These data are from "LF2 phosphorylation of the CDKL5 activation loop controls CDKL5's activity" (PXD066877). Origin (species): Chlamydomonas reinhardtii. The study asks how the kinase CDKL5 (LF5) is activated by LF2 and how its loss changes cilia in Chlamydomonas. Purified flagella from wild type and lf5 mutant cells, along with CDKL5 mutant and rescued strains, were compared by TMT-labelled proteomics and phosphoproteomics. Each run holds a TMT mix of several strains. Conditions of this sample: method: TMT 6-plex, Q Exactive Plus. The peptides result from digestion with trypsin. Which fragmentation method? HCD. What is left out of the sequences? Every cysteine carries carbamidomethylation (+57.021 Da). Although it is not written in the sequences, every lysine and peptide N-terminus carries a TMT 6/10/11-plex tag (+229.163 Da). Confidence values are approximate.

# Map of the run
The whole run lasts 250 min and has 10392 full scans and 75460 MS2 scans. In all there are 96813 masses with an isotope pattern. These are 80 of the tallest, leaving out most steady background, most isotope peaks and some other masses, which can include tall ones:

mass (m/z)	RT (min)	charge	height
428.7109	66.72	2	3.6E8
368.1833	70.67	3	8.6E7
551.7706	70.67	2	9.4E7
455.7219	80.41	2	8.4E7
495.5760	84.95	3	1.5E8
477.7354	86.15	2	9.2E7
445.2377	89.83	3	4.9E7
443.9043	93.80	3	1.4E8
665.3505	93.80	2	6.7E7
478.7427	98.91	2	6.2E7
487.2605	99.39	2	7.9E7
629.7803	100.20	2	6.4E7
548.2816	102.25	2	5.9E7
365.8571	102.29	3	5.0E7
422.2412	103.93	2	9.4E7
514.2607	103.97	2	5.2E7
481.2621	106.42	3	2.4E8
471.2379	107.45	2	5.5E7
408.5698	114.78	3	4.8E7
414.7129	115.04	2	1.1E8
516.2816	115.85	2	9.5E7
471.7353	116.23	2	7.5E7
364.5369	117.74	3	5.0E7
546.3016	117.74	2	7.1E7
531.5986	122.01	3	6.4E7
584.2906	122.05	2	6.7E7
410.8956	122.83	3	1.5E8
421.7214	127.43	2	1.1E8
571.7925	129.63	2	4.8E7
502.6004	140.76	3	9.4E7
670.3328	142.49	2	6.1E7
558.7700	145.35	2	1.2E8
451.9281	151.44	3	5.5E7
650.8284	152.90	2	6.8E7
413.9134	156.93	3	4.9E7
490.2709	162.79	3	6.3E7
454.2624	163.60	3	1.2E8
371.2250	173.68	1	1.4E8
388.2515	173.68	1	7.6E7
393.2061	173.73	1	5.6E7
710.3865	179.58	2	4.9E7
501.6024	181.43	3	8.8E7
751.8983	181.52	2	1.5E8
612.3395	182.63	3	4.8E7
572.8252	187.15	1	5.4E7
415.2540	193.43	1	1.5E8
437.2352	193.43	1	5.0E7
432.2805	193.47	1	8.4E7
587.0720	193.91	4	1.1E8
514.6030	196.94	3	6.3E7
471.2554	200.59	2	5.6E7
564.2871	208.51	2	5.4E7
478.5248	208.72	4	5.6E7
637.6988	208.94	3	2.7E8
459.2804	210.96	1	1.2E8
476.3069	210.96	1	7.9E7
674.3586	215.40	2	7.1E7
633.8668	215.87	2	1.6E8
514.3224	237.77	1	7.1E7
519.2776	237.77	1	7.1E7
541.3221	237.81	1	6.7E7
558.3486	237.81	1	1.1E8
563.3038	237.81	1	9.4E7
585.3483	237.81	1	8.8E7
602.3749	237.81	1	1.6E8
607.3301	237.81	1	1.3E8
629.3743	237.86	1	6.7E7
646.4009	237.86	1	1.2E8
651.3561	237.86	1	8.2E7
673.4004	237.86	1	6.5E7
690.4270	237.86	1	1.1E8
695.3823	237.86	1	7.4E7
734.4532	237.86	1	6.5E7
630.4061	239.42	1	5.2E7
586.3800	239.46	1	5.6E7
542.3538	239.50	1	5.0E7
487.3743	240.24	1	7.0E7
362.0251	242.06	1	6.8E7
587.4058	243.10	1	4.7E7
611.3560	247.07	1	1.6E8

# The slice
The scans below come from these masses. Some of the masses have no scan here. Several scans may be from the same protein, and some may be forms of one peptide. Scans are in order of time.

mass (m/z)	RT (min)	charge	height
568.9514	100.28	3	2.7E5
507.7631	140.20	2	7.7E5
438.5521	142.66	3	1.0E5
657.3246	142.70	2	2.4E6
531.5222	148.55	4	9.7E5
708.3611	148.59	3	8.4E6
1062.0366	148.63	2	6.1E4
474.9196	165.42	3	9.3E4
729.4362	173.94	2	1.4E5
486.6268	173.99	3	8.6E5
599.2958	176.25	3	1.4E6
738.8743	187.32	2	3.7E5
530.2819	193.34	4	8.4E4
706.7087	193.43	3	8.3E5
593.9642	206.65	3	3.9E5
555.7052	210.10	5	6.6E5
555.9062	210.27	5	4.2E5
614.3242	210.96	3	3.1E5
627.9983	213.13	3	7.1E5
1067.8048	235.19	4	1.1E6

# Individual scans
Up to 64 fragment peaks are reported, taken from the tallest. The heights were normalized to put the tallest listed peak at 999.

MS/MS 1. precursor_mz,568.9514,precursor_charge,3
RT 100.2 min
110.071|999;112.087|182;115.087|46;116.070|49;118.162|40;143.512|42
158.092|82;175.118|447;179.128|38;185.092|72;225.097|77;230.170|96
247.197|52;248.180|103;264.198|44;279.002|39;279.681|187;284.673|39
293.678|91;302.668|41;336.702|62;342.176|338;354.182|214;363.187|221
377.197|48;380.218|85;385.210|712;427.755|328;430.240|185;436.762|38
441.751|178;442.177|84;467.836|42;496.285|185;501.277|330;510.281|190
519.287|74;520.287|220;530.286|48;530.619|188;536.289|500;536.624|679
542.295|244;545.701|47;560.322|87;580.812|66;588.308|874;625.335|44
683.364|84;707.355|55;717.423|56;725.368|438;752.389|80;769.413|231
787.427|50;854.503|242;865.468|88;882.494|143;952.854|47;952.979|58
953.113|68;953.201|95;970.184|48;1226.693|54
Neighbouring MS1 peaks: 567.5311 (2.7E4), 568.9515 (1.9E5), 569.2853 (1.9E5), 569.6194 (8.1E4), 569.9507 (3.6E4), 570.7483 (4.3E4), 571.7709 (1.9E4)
Hits:
1. RAENS(ph)IHSAAPSR (prob. 99%)
Protein: Uncharacterized protein (CHLRE_13g603050v5, A0A2K3D186)
Labelled peaks:
110.07 → imm H
112.09 → imm R-NH3
158.09 → y1-NH3
175.12 → y1
185.09 → internal PS
225.10 → internal HS
230.17 → whole tag
284.67 → b3-H2O++
293.68 → b3++
342.18 → y3-NH3
354.18 → y7-H2O++
363.19 → y7++
385.21 → b5-H3PO4++
430.24 → y4
441.75 → b6-H3PO4++
501.28 → y5
510.28 → b7-H3PO4++
536.29 → parent-H3PO4+++
536.62 → parent-H3PO4+++ 13C
588.31 → y6
683.36 → b4-NH3
707.36 → y7-H2O
725.37 → y7
769.41 → b5-H3PO4
882.49 → b6-H3PO4

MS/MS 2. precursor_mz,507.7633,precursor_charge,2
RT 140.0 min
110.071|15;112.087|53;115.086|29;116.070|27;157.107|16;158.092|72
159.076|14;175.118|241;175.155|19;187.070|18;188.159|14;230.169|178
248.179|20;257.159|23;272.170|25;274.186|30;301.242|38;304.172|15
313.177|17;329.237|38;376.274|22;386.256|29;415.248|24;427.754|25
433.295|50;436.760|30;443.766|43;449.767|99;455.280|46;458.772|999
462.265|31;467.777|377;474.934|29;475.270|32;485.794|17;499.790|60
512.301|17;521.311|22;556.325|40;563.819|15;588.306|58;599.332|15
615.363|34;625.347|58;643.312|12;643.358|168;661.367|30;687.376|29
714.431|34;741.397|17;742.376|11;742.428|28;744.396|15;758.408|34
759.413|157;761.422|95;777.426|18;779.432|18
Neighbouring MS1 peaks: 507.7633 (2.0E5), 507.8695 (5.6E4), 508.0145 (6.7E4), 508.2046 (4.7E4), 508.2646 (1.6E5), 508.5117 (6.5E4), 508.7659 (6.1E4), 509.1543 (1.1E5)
Hits:
1. VGS(ph)TSVR (prob. 40%)
2. anything else (prob. 60%)
Protein: Uncharacterized protein (CHLRE_13g603050v5, A0A2K3D186), if the peptide is right
Labelled peaks:
112.09 → imm R-NH3
157.11 → y1-H2O
158.09 → y1-NH3
175.12 → y1
230.17 → whole tag
257.16 → y2-NH3
274.19 → y2
301.24 → a1
329.24 → b1
386.26 → b2
455.28 → b3-H3PO4
458.77 → parent-H3PO4++
462.27 → y4
556.33 → b4-H3PO4
588.31 → y6-H3PO4
643.36 → b5-H3PO4
742.43 → b6-H3PO4

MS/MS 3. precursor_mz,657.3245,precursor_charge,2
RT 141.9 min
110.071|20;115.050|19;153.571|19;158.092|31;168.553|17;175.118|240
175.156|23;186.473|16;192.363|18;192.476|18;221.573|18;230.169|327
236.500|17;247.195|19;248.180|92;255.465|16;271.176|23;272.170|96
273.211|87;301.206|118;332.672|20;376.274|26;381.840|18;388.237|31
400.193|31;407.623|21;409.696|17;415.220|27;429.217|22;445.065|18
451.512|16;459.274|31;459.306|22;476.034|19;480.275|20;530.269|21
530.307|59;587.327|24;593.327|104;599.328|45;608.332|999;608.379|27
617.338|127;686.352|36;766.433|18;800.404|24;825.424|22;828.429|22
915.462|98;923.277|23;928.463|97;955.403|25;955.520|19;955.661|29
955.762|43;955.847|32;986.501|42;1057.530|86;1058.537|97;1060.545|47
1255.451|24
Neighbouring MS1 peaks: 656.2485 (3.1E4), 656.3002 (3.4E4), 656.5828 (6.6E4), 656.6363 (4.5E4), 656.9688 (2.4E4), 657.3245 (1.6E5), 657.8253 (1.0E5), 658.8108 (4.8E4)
Hits:
1. ASAAGS(ph)GSGALR (prob. 55%)
2. ASAAGSGS(ph)GALR (prob. 45%)
The site of the modification is ambiguous.
Protein: Uncharacterized protein (CHLRE_13g603050v5, A0A2K3D186)
Labelled peaks (best match):
158.09 → y1-NH3
175.12 → y1
230.17 → whole tag
271.18 → y2-NH3
273.21 → a1
301.21 → b1
388.24 → b2
459.27 → b3
530.31 → b4
587.33 → b5
608.33 → parent-H3PO4++
686.35 → y8-H3PO4
800.40 → b8-H3PO4
828.43 → y10-H3PO4
915.46 → y11-H3PO4
928.46 → b10-H3PO4
955.40 → b9

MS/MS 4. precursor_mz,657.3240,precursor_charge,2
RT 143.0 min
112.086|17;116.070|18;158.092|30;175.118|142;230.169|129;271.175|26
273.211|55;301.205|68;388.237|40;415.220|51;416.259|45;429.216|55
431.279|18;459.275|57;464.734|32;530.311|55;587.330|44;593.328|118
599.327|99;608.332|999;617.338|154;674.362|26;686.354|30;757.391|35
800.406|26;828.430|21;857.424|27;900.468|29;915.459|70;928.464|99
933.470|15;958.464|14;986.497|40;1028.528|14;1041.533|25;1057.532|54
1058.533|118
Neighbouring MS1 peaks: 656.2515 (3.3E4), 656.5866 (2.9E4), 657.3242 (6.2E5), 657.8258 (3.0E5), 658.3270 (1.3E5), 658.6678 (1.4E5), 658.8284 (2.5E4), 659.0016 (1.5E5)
Hits:
1. ASAAGSGS(ph)GALR (prob. 95%)
Protein: Uncharacterized protein (CHLRE_13g603050v5, A0A2K3D186)
Labelled peaks:
112.09 → imm R-NH3
158.09 → y1-NH3
175.12 → y1
230.17 → whole tag
271.18 → y2-NH3
273.21 → a1
301.21 → b1
388.24 → b2
416.26 → y4
431.28 → a3
459.28 → b3
530.31 → b4
587.33 → b5
608.33 → parent-H3PO4++
674.36 → b6
686.35 → y8-H3PO4
757.39 → y9-H3PO4
800.41 → b8-H3PO4
828.43 → y10-H3PO4
857.42 → b9-H3PO4
915.46 → y11-H3PO4
928.46 → b10-H3PO4

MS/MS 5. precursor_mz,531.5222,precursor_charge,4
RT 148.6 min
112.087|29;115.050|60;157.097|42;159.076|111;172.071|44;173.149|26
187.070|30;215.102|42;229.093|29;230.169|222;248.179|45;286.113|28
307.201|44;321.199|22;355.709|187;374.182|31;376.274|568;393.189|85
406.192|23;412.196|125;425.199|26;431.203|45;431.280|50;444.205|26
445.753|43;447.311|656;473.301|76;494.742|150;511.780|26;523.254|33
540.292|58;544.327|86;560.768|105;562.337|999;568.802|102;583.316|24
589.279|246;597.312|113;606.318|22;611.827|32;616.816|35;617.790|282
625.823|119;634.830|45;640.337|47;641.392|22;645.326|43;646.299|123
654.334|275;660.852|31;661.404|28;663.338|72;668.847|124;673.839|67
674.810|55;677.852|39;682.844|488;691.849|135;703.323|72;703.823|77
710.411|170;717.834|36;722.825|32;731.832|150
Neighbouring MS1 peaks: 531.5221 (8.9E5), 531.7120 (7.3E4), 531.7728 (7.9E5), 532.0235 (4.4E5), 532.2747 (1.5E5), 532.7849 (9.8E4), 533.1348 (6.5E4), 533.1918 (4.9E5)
Hits:
1. SRPAS(ph)PTGGGGGGGGVDAK (prob. 99%)
Protein: Uncharacterized protein (CHLRE_51g761597v5, A0A2K3CMP6)
Labelled peaks:
112.09 → imm R-NH3
115.05 → internal GG
157.10 → internal GV
159.08 → internal TG
172.07 → internal GGG
187.07 → internal DA
215.10 → internal VD
229.09 → internal GGGG
230.17 → whole tag
321.20 → b4++
355.71 → b5-H3PO4++
376.27 → y1
447.31 → y2
473.30 → b2
494.74 → b7-H2O++
511.78 → b9-H3PO4++
523.25 → b8-H2O++
540.29 → b10-H3PO4++
544.33 → y3-H2O
560.77 → b9++
562.34 → y3
568.80 → b11-H3PO4++
589.28 → b10++
597.31 → b12-H3PO4++
617.79 → b11++
625.82 → b13-H3PO4++
641.39 → b4
646.30 → b12++
654.33 → b14-H3PO4++
661.40 → y4
674.81 → b13++
682.84 → b15-H3PO4++
703.32 → b14++
703.82 → b14++ 13C
710.41 → b5-H3PO4
722.83 → b15-H2O++
731.83 → b15++

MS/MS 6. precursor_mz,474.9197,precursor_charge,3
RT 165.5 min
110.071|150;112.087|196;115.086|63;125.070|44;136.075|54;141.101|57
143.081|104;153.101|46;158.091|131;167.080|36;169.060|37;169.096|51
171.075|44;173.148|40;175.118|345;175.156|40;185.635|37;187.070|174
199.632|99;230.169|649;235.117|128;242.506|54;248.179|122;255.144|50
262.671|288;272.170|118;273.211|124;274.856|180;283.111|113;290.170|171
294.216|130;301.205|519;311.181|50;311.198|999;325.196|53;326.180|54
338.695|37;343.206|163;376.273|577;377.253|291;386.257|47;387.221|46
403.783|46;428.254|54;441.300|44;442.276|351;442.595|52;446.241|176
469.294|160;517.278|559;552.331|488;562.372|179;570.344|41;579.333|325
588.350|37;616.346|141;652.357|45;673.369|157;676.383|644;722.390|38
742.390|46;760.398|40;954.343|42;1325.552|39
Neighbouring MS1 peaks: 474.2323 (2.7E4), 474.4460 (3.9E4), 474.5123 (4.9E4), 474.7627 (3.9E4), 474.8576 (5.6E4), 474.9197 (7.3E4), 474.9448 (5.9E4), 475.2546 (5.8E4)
Hits:
1. APAT(ph)PPHVAPR (prob. 99%)
Protein: Uncharacterized protein (CHLRE_13g603050v5, A0A2K3D186)
Labelled peaks:
110.07 → imm H
112.09 → imm R-NH3
158.09 → y1-NH3
175.12 → y1
230.17 → whole tag
255.14 → y2-NH3
272.17 → y2
273.21 → a1
290.17 → y5++
301.21 → b1
325.20 → y3-H2O
326.18 → y3-NH3
338.70 → y6++
343.21 → y3
387.22 → y7++
441.30 → a3
442.28 → y4
469.29 → b3
552.33 → b4-H3PO4
579.33 → y5
676.38 → y6

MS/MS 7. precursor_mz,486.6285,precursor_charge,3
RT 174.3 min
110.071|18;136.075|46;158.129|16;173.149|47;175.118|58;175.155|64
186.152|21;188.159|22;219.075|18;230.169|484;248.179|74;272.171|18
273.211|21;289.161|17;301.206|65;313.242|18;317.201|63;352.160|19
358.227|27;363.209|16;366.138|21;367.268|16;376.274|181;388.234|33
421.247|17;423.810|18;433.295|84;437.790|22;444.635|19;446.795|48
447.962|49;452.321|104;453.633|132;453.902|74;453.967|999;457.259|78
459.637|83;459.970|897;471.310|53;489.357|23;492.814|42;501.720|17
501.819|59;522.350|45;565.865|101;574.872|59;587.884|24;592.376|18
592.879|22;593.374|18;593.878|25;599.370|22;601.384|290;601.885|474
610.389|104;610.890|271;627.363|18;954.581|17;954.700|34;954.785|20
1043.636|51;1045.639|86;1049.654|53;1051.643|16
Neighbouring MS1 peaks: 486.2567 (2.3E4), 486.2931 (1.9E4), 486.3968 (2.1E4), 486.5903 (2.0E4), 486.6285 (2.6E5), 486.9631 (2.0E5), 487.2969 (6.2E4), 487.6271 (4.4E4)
Hits:
1. SAS(ph)GIKK (prob. 99%)
Protein: Uncharacterized protein (CHLRE_13g603050v5, A0A2K3D186)
Labelled peaks:
230.17 → whole tag
317.20 → b1
367.27 → y2++
376.27 → y1
388.23 → b2
423.81 → y3++
452.32 → y4++
453.97 → parent-H3PO4+++
457.26 → b3-H3PO4
492.81 → b6-H3PO4++
522.35 → y6-H3PO4++
627.36 → b5-H3PO4

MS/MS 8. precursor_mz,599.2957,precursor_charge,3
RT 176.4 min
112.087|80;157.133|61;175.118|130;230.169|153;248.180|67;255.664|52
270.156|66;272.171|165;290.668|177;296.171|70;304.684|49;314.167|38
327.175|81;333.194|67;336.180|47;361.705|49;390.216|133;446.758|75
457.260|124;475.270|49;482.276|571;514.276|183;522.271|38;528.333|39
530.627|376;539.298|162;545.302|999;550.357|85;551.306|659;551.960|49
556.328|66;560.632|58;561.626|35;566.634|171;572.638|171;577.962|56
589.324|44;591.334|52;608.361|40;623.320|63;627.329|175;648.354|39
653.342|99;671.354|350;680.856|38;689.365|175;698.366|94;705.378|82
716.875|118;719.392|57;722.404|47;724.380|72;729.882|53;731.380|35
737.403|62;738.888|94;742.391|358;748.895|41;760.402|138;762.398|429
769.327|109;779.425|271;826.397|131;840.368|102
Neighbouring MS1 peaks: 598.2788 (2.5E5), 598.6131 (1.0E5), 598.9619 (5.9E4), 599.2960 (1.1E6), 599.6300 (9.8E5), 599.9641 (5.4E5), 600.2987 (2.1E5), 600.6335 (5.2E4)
Hits:
1. GTS(ph)VDAIGGGPM(ox)RPR (prob. 60%)
2. GT(ph)SVDAIGGGPM(ox)RPR (prob. 30%)
The site of the modification is ambiguous.
Protein: Uncharacterized protein (CHLRE_13g603050v5, A0A2K3D186)
Labelled peaks (best match):
112.09 → imm R-NH3
175.12 → y1
230.17 → whole tag
272.17 → y2
457.26 → b3-H3PO4
482.28 → y10-CH4SO++
514.28 → y10++
556.33 → b4-H3PO4
566.63 → parent-H3PO4+++
577.96 → parent-CH4SO+++
608.36 → y5-CH4SO
671.35 → b5-H3PO4
722.40 → y7-CH4SO
742.39 → b6-H3PO4
762.40 → b14-H3PO4++
769.33 → b5
779.43 → y8-CH4SO
826.40 → y8-NH3
840.37 → b6

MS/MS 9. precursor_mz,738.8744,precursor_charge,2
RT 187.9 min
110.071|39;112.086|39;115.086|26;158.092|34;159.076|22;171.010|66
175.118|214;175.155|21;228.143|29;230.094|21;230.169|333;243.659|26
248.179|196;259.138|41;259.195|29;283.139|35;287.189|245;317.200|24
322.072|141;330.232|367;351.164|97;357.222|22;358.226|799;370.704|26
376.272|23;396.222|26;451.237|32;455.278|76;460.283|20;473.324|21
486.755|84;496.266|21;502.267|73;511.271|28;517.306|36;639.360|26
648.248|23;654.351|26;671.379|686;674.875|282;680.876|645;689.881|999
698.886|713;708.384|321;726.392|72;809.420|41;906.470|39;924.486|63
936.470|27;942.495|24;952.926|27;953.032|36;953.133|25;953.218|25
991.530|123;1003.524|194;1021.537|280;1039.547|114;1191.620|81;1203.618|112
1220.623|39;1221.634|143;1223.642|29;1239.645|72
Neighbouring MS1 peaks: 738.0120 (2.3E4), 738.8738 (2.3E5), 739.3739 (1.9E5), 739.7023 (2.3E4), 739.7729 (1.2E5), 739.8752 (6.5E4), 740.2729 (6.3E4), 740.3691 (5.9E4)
Hits: unidentified

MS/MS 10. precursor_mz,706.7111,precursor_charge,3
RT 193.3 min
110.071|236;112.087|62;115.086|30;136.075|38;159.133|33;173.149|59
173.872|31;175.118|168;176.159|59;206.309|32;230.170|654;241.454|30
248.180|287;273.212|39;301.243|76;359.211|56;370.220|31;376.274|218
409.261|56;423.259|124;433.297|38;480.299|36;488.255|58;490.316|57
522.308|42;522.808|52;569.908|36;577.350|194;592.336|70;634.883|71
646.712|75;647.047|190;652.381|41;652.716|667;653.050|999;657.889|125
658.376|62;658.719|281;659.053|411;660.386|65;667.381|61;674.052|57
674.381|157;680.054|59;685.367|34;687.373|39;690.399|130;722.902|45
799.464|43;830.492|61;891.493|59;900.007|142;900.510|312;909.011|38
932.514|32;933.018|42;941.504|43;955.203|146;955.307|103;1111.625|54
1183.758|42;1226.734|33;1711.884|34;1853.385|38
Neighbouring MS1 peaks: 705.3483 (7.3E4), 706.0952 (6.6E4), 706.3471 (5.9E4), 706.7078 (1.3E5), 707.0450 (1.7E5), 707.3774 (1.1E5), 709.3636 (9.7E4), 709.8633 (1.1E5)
Hits:
1. EEKPTM(ox)GLT(ph)SNK (prob. 90%)
Protein: Uncharacterized protein (CHLRE_09g393954v5, A8J098)
Labelled peaks:
230.17 → whole tag
359.21 → b1
376.27 → y1
423.26 → b3++
488.26 → b2
490.32 → y2
522.31 → b5++
522.81 → b5++ 13C
577.35 → y3
660.39 → y4-H3PO4
674.05 → parent-H3PO4+++
830.49 → y6-H3PO4

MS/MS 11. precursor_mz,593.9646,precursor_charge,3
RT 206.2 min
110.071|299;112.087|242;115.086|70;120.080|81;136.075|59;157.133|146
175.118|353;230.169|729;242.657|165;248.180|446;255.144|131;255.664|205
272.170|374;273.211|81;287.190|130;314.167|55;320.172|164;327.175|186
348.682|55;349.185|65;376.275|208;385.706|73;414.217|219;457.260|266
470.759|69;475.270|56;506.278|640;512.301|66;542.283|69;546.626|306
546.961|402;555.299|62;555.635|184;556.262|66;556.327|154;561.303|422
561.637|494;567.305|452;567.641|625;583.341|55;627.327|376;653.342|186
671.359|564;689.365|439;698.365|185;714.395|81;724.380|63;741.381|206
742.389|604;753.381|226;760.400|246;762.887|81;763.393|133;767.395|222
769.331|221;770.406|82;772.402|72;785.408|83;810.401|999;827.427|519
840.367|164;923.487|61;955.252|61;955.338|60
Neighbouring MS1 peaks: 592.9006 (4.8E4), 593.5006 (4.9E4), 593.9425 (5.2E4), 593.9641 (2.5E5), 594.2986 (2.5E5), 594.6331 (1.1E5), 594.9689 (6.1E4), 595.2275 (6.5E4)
Hits:
1. GTS(ph)VDAIGGGPMRPR (prob. 65%)
2. GT(ph)SVDAIGGGPMRPR (prob. 35%)
The site of the modification is ambiguous.
Protein: Uncharacterized protein (CHLRE_13g603050v5, A0A2K3D186)
Labelled peaks (best match):
112.09 → imm R-NH3
175.12 → y1
230.17 → whole tag
255.14 → y2-NH3
272.17 → y2
287.19 → b1
320.17 → y5-NH3++
348.68 → y6-NH3++
385.71 → y7++
414.22 → y8++
457.26 → b3-H3PO4
470.76 → y9++
506.28 → y10++
542.28 → y4-NH3
556.33 → b4-H3PO4
561.30 → parent-H3PO4+++
561.64 → parent-H3PO4+++ 13C
671.36 → b5-H3PO4
698.37 → y14-H3PO4++
742.39 → b6-H3PO4
753.38 → y7-NH3
769.33 → b5
770.41 → y7
810.40 → y8-NH3
827.43 → y8
840.37 → b6
923.49 → y9-NH3

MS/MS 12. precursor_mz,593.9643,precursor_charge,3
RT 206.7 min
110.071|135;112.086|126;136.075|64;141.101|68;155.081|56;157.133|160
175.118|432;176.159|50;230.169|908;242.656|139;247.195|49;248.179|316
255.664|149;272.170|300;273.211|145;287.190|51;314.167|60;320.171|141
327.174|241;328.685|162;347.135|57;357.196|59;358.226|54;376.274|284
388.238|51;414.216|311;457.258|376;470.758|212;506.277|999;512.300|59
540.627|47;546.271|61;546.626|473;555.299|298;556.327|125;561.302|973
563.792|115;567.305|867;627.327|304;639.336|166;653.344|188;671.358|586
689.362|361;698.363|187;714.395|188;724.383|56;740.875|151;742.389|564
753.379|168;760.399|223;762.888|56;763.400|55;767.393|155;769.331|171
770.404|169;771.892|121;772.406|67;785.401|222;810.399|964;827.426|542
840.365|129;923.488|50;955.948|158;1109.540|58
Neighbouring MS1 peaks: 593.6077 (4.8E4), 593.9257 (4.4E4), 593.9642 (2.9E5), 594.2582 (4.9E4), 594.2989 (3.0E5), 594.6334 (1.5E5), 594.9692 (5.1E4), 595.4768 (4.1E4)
Hits:
1. GTS(ph)VDAIGGGPMRPR (prob. 98%)
Protein: Uncharacterized protein (CHLRE_13g603050v5, A0A2K3D186)
Labelled peaks:
112.09 → imm R-NH3
155.08 → internal GP
175.12 → y1
230.17 → whole tag
272.17 → y2
287.19 → b1
320.17 → y5-NH3++
328.69 → y5++
357.20 → y6++
388.24 → b2
414.22 → y8++
457.26 → b3-H3PO4
470.76 → y9++
506.28 → y10++
556.33 → b4-H3PO4
561.30 → parent-H3PO4+++
563.79 → y11++
639.34 → y5-NH3
671.36 → b5-H3PO4
698.36 → y14-H3PO4++
742.39 → b6-H3PO4
753.38 → y7-NH3
769.33 → b5
770.40 → y7
810.40 → y8-NH3
827.43 → y8
840.37 → b6
923.49 → y9-NH3
1109.54 → y11-NH3

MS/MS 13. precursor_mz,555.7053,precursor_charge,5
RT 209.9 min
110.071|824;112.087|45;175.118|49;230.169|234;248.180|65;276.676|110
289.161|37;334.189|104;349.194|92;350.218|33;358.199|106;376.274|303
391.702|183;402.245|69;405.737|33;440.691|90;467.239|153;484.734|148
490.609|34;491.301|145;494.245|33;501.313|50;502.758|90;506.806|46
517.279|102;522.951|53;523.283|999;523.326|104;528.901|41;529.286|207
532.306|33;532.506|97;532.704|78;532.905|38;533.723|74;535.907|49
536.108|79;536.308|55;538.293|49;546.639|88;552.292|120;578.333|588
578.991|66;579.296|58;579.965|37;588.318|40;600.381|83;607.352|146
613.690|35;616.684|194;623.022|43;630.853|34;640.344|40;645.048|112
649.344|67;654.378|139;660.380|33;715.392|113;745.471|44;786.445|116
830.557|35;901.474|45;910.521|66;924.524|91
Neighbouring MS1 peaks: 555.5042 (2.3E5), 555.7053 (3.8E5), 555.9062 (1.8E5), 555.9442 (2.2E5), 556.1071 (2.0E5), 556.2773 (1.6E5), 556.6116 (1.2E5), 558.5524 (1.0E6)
Hits:
1. RPS(ph)EHDAVPLRPAPLLHSDK selected as M+1 (prob. 99%)
Protein: Uncharacterized protein (CHLRE_13g603050v5, A0A2K3D186)
Labelled peaks:
110.07 → imm H
112.09 → imm R-NH3
230.17 → whole tag
276.68 → b3-H3PO4++
349.19 → y4-H2O++
358.20 → y4++
376.27 → y1
405.74 → y5-H2O++
467.24 → b6-H3PO4++
491.30 → y2
502.76 → b7-H3PO4++
535.91 → parent-H3PO4^5
536.11 → parent-H3PO4^5 13C
536.31 → parent-H3PO4^5 13C2
552.29 → b8-H3PO4++
578.33 → y3
579.30 → b13+++
649.34 → b15+++
715.39 → y4
924.52 → y6-NH3

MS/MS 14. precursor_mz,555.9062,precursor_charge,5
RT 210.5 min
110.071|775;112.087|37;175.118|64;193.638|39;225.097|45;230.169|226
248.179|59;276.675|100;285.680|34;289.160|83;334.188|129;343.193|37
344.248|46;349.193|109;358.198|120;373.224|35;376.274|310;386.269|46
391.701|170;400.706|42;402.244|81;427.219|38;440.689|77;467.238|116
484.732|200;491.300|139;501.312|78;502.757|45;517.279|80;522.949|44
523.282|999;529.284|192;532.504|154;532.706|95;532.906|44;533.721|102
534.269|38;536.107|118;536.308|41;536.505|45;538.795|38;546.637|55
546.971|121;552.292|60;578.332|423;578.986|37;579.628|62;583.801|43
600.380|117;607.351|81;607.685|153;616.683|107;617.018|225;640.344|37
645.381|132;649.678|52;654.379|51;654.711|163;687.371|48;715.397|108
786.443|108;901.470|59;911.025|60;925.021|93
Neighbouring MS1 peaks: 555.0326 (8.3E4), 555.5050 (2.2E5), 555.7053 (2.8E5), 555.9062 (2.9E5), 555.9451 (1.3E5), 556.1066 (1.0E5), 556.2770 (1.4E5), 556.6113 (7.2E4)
Hits:
1. RPS(ph)EHDAVPLRPAPLLHSDK selected as M+2 (prob. 90%)
Protein: Uncharacterized protein (CHLRE_13g603050v5, A0A2K3D186)
Labelled peaks:
110.07 → imm H
112.09 → imm R-NH3
193.64 → b1++
230.17 → whole tag
276.68 → b3-H3PO4++
349.19 → y4-H2O++
358.20 → y4++
376.27 → y1
386.27 → b1
467.24 → b6-H3PO4++
491.30 → y2
502.76 → b7-H3PO4++
552.29 → b8-H3PO4++
578.33 → y3
715.40 → y4

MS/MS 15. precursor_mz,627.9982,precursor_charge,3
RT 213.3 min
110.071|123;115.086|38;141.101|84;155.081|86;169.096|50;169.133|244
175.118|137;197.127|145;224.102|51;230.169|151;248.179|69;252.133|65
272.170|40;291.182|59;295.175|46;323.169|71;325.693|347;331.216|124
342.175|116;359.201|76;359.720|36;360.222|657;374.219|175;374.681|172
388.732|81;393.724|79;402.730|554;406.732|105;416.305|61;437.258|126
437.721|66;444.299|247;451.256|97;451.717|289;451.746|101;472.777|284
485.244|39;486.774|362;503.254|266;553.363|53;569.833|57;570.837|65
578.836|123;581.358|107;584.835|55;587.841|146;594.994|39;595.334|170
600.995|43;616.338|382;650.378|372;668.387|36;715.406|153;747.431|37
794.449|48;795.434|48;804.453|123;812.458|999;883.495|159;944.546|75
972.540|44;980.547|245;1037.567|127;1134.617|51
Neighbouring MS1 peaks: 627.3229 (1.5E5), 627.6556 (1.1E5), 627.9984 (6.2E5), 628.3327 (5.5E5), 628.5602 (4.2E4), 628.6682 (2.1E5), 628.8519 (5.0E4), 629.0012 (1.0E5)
Hits:
1. TLHS(ph)PGPAPVLGSPSR (prob. 99%)
Protein: Uncharacterized protein (CHLRE_13g603050v5, A0A2K3D186)
Labelled peaks:
110.07 → imm H
141.10 → internal PA-CO
155.08 → internal PG
169.10 → internal PA
169.13 → internal PV-CO
175.12 → y1
197.13 → internal PV
230.17 → whole tag
252.13 → y5++
291.18 → b3++
323.17 → internal PGPA
325.69 → b4-H3PO4++
331.22 → b1
342.18 → y3-NH3
359.20 → y3
374.22 → b5-H3PO4++
374.68 → b4++
402.73 → b6-H3PO4++
406.73 → y8++
416.31 → a2
444.30 → b2
451.26 → b7-H3PO4++
451.72 → b6++
485.24 → y5-H2O
486.77 → b8-H3PO4++
503.25 → y5
553.36 → a3
581.36 → b3
584.84 → b10-H3PO4++
595.33 → parent-H3PO4+++
616.34 → y6
650.38 → b4-H3PO4
715.41 → y7
747.43 → b5-H3PO4
794.45 → y8-H2O
795.43 → y8-NH3
804.45 → b6-H3PO4
812.46 → y8
883.50 → y9
972.54 → b8-H3PO4
980.55 → y10
1037.57 → y11
1134.62 → y12

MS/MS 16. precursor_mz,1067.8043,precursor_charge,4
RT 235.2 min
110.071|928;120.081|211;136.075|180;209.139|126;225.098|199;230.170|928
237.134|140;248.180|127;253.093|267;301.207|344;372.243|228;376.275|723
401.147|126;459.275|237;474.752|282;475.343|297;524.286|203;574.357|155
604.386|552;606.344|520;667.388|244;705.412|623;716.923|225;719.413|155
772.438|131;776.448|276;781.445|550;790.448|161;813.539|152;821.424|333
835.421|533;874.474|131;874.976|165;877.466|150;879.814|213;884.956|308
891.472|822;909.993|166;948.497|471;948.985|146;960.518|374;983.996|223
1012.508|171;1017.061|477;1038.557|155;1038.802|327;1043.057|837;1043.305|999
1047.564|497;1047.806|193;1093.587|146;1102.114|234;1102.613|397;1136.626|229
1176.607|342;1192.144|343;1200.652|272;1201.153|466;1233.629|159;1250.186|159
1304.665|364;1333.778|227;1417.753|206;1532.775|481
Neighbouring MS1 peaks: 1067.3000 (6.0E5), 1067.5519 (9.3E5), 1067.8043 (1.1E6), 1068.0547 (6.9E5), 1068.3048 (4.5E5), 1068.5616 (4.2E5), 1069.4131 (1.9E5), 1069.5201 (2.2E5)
Hits:
1. AASFVADGVEGAIDHVQS(ph)GIITAADEVGEKADEVK selected as M+2 (prob. 98%)
Protein: Uncharacterized protein (CHLRE_14g632350v5, A0A2K3CYS9)
Labelled peaks:
110.07 → imm H
120.08 → imm F
209.14 → internal HV-CO
225.10 → internal DH-CO
230.17 → whole tag
237.13 → internal HV
253.09 → internal DH
301.21 → b1
372.24 → b2
376.28 → y1
459.28 → b3
475.34 → y2
574.36 → y6++
604.39 → y3
606.34 → b4
667.39 → y8++
705.41 → b5
716.92 → y9++
719.41 → y4
772.44 → y5-H2O
776.45 → b6
781.45 → y10++
790.45 → y5
835.42 → b15++
874.47 → y12++
874.98 → y12++ 13C
884.96 → b16++
891.47 → b7
909.99 → y13++
948.50 → b8
948.99 → b17++
960.52 → y14++
1017.06 → y15++
1047.56 → b9
1102.11 → y17++
1102.61 → y17++ 13C
1136.63 → y18-H3PO4++
1176.61 → b10
1200.65 → y19-H3PO4++
1201.15 → y19-H3PO4++ 13C
1233.63 → b11
1250.19 → y20-H3PO4++
1304.67 → b12
1333.78 → y8
1417.75 → b13
1532.78 → b14

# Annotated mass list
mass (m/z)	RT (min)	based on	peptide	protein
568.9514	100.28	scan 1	RAENS(ph)IHSAAPSR	Uncharacterized protein (A0A2K3D186)
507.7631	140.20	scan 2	VGS(ph)TSVR (only a guess)	Uncharacterized protein (A0A2K3D186), if the peptide is right
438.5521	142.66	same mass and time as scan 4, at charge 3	ASAAGSGS(ph)GALR	Uncharacterized protein (A0A2K3D186)
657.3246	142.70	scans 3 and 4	ASAAGSGS(ph)GALR	Uncharacterized protein (A0A2K3D186)
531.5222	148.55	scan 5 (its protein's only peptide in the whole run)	SRPAS(ph)PTGGGGGGGGVDAK	Uncharacterized protein (A0A2K3CMP6) (rests on one peptide)
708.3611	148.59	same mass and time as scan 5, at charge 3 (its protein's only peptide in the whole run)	SRPAS(ph)PTGGGGGGGGVDAK	Uncharacterized protein (A0A2K3CMP6) (rests on one peptide)
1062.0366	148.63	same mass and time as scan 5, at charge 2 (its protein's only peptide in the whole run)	SRPAS(ph)PTGGGGGGGGVDAK	Uncharacterized protein (A0A2K3CMP6) (rests on one peptide)
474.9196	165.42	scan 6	APAT(ph)PPHVAPR	Uncharacterized protein (A0A2K3D186)
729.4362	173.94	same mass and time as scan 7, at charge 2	SAS(ph)GIKK	Uncharacterized protein (A0A2K3D186)
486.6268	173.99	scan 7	SAS(ph)GIKK	Uncharacterized protein (A0A2K3D186)
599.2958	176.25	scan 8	GTS(ph)VDAIGGGPM(ox)RPR (site uncertain)	Uncharacterized protein (A0A2K3D186)
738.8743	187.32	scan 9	unassigned	-
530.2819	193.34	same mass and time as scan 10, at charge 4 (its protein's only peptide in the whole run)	EEKPTM(ox)GLT(ph)SNK	Uncharacterized protein (A8J098) (rests on one peptide)
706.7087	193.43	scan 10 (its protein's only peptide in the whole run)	EEKPTM(ox)GLT(ph)SNK	Uncharacterized protein (A8J098) (rests on one peptide)
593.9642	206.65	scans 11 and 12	GTS(ph)VDAIGGGPMRPR	Uncharacterized protein (A0A2K3D186)
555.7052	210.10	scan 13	RPS(ph)EHDAVPLRPAPLLHSDK selected as M+1	Uncharacterized protein (A0A2K3D186)
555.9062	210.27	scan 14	RPS(ph)EHDAVPLRPAPLLHSDK selected as M+2	Uncharacterized protein (A0A2K3D186)
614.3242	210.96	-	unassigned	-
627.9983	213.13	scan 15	TLHS(ph)PGPAPVLGSPSR	Uncharacterized protein (A0A2K3D186)
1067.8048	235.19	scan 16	AASFVADGVEGAIDHVQS(ph)GIITAADEVGEKADEVK selected as M+2	Uncharacterized protein (A0A2K3CYS9)

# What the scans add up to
- Scans 1, 3, 4, 6, 7, 8, 11, 12, 13, 14 and 15: 7 peptides of Uncharacterized protein (CHLRE_13g603050v5, A0A2K3D186). These scans cover residues 446-458, 473-487, 562-581, 608-618, 850-856, 864-875 and 897-912 of its 950 residues. Scan 2 may belong here too.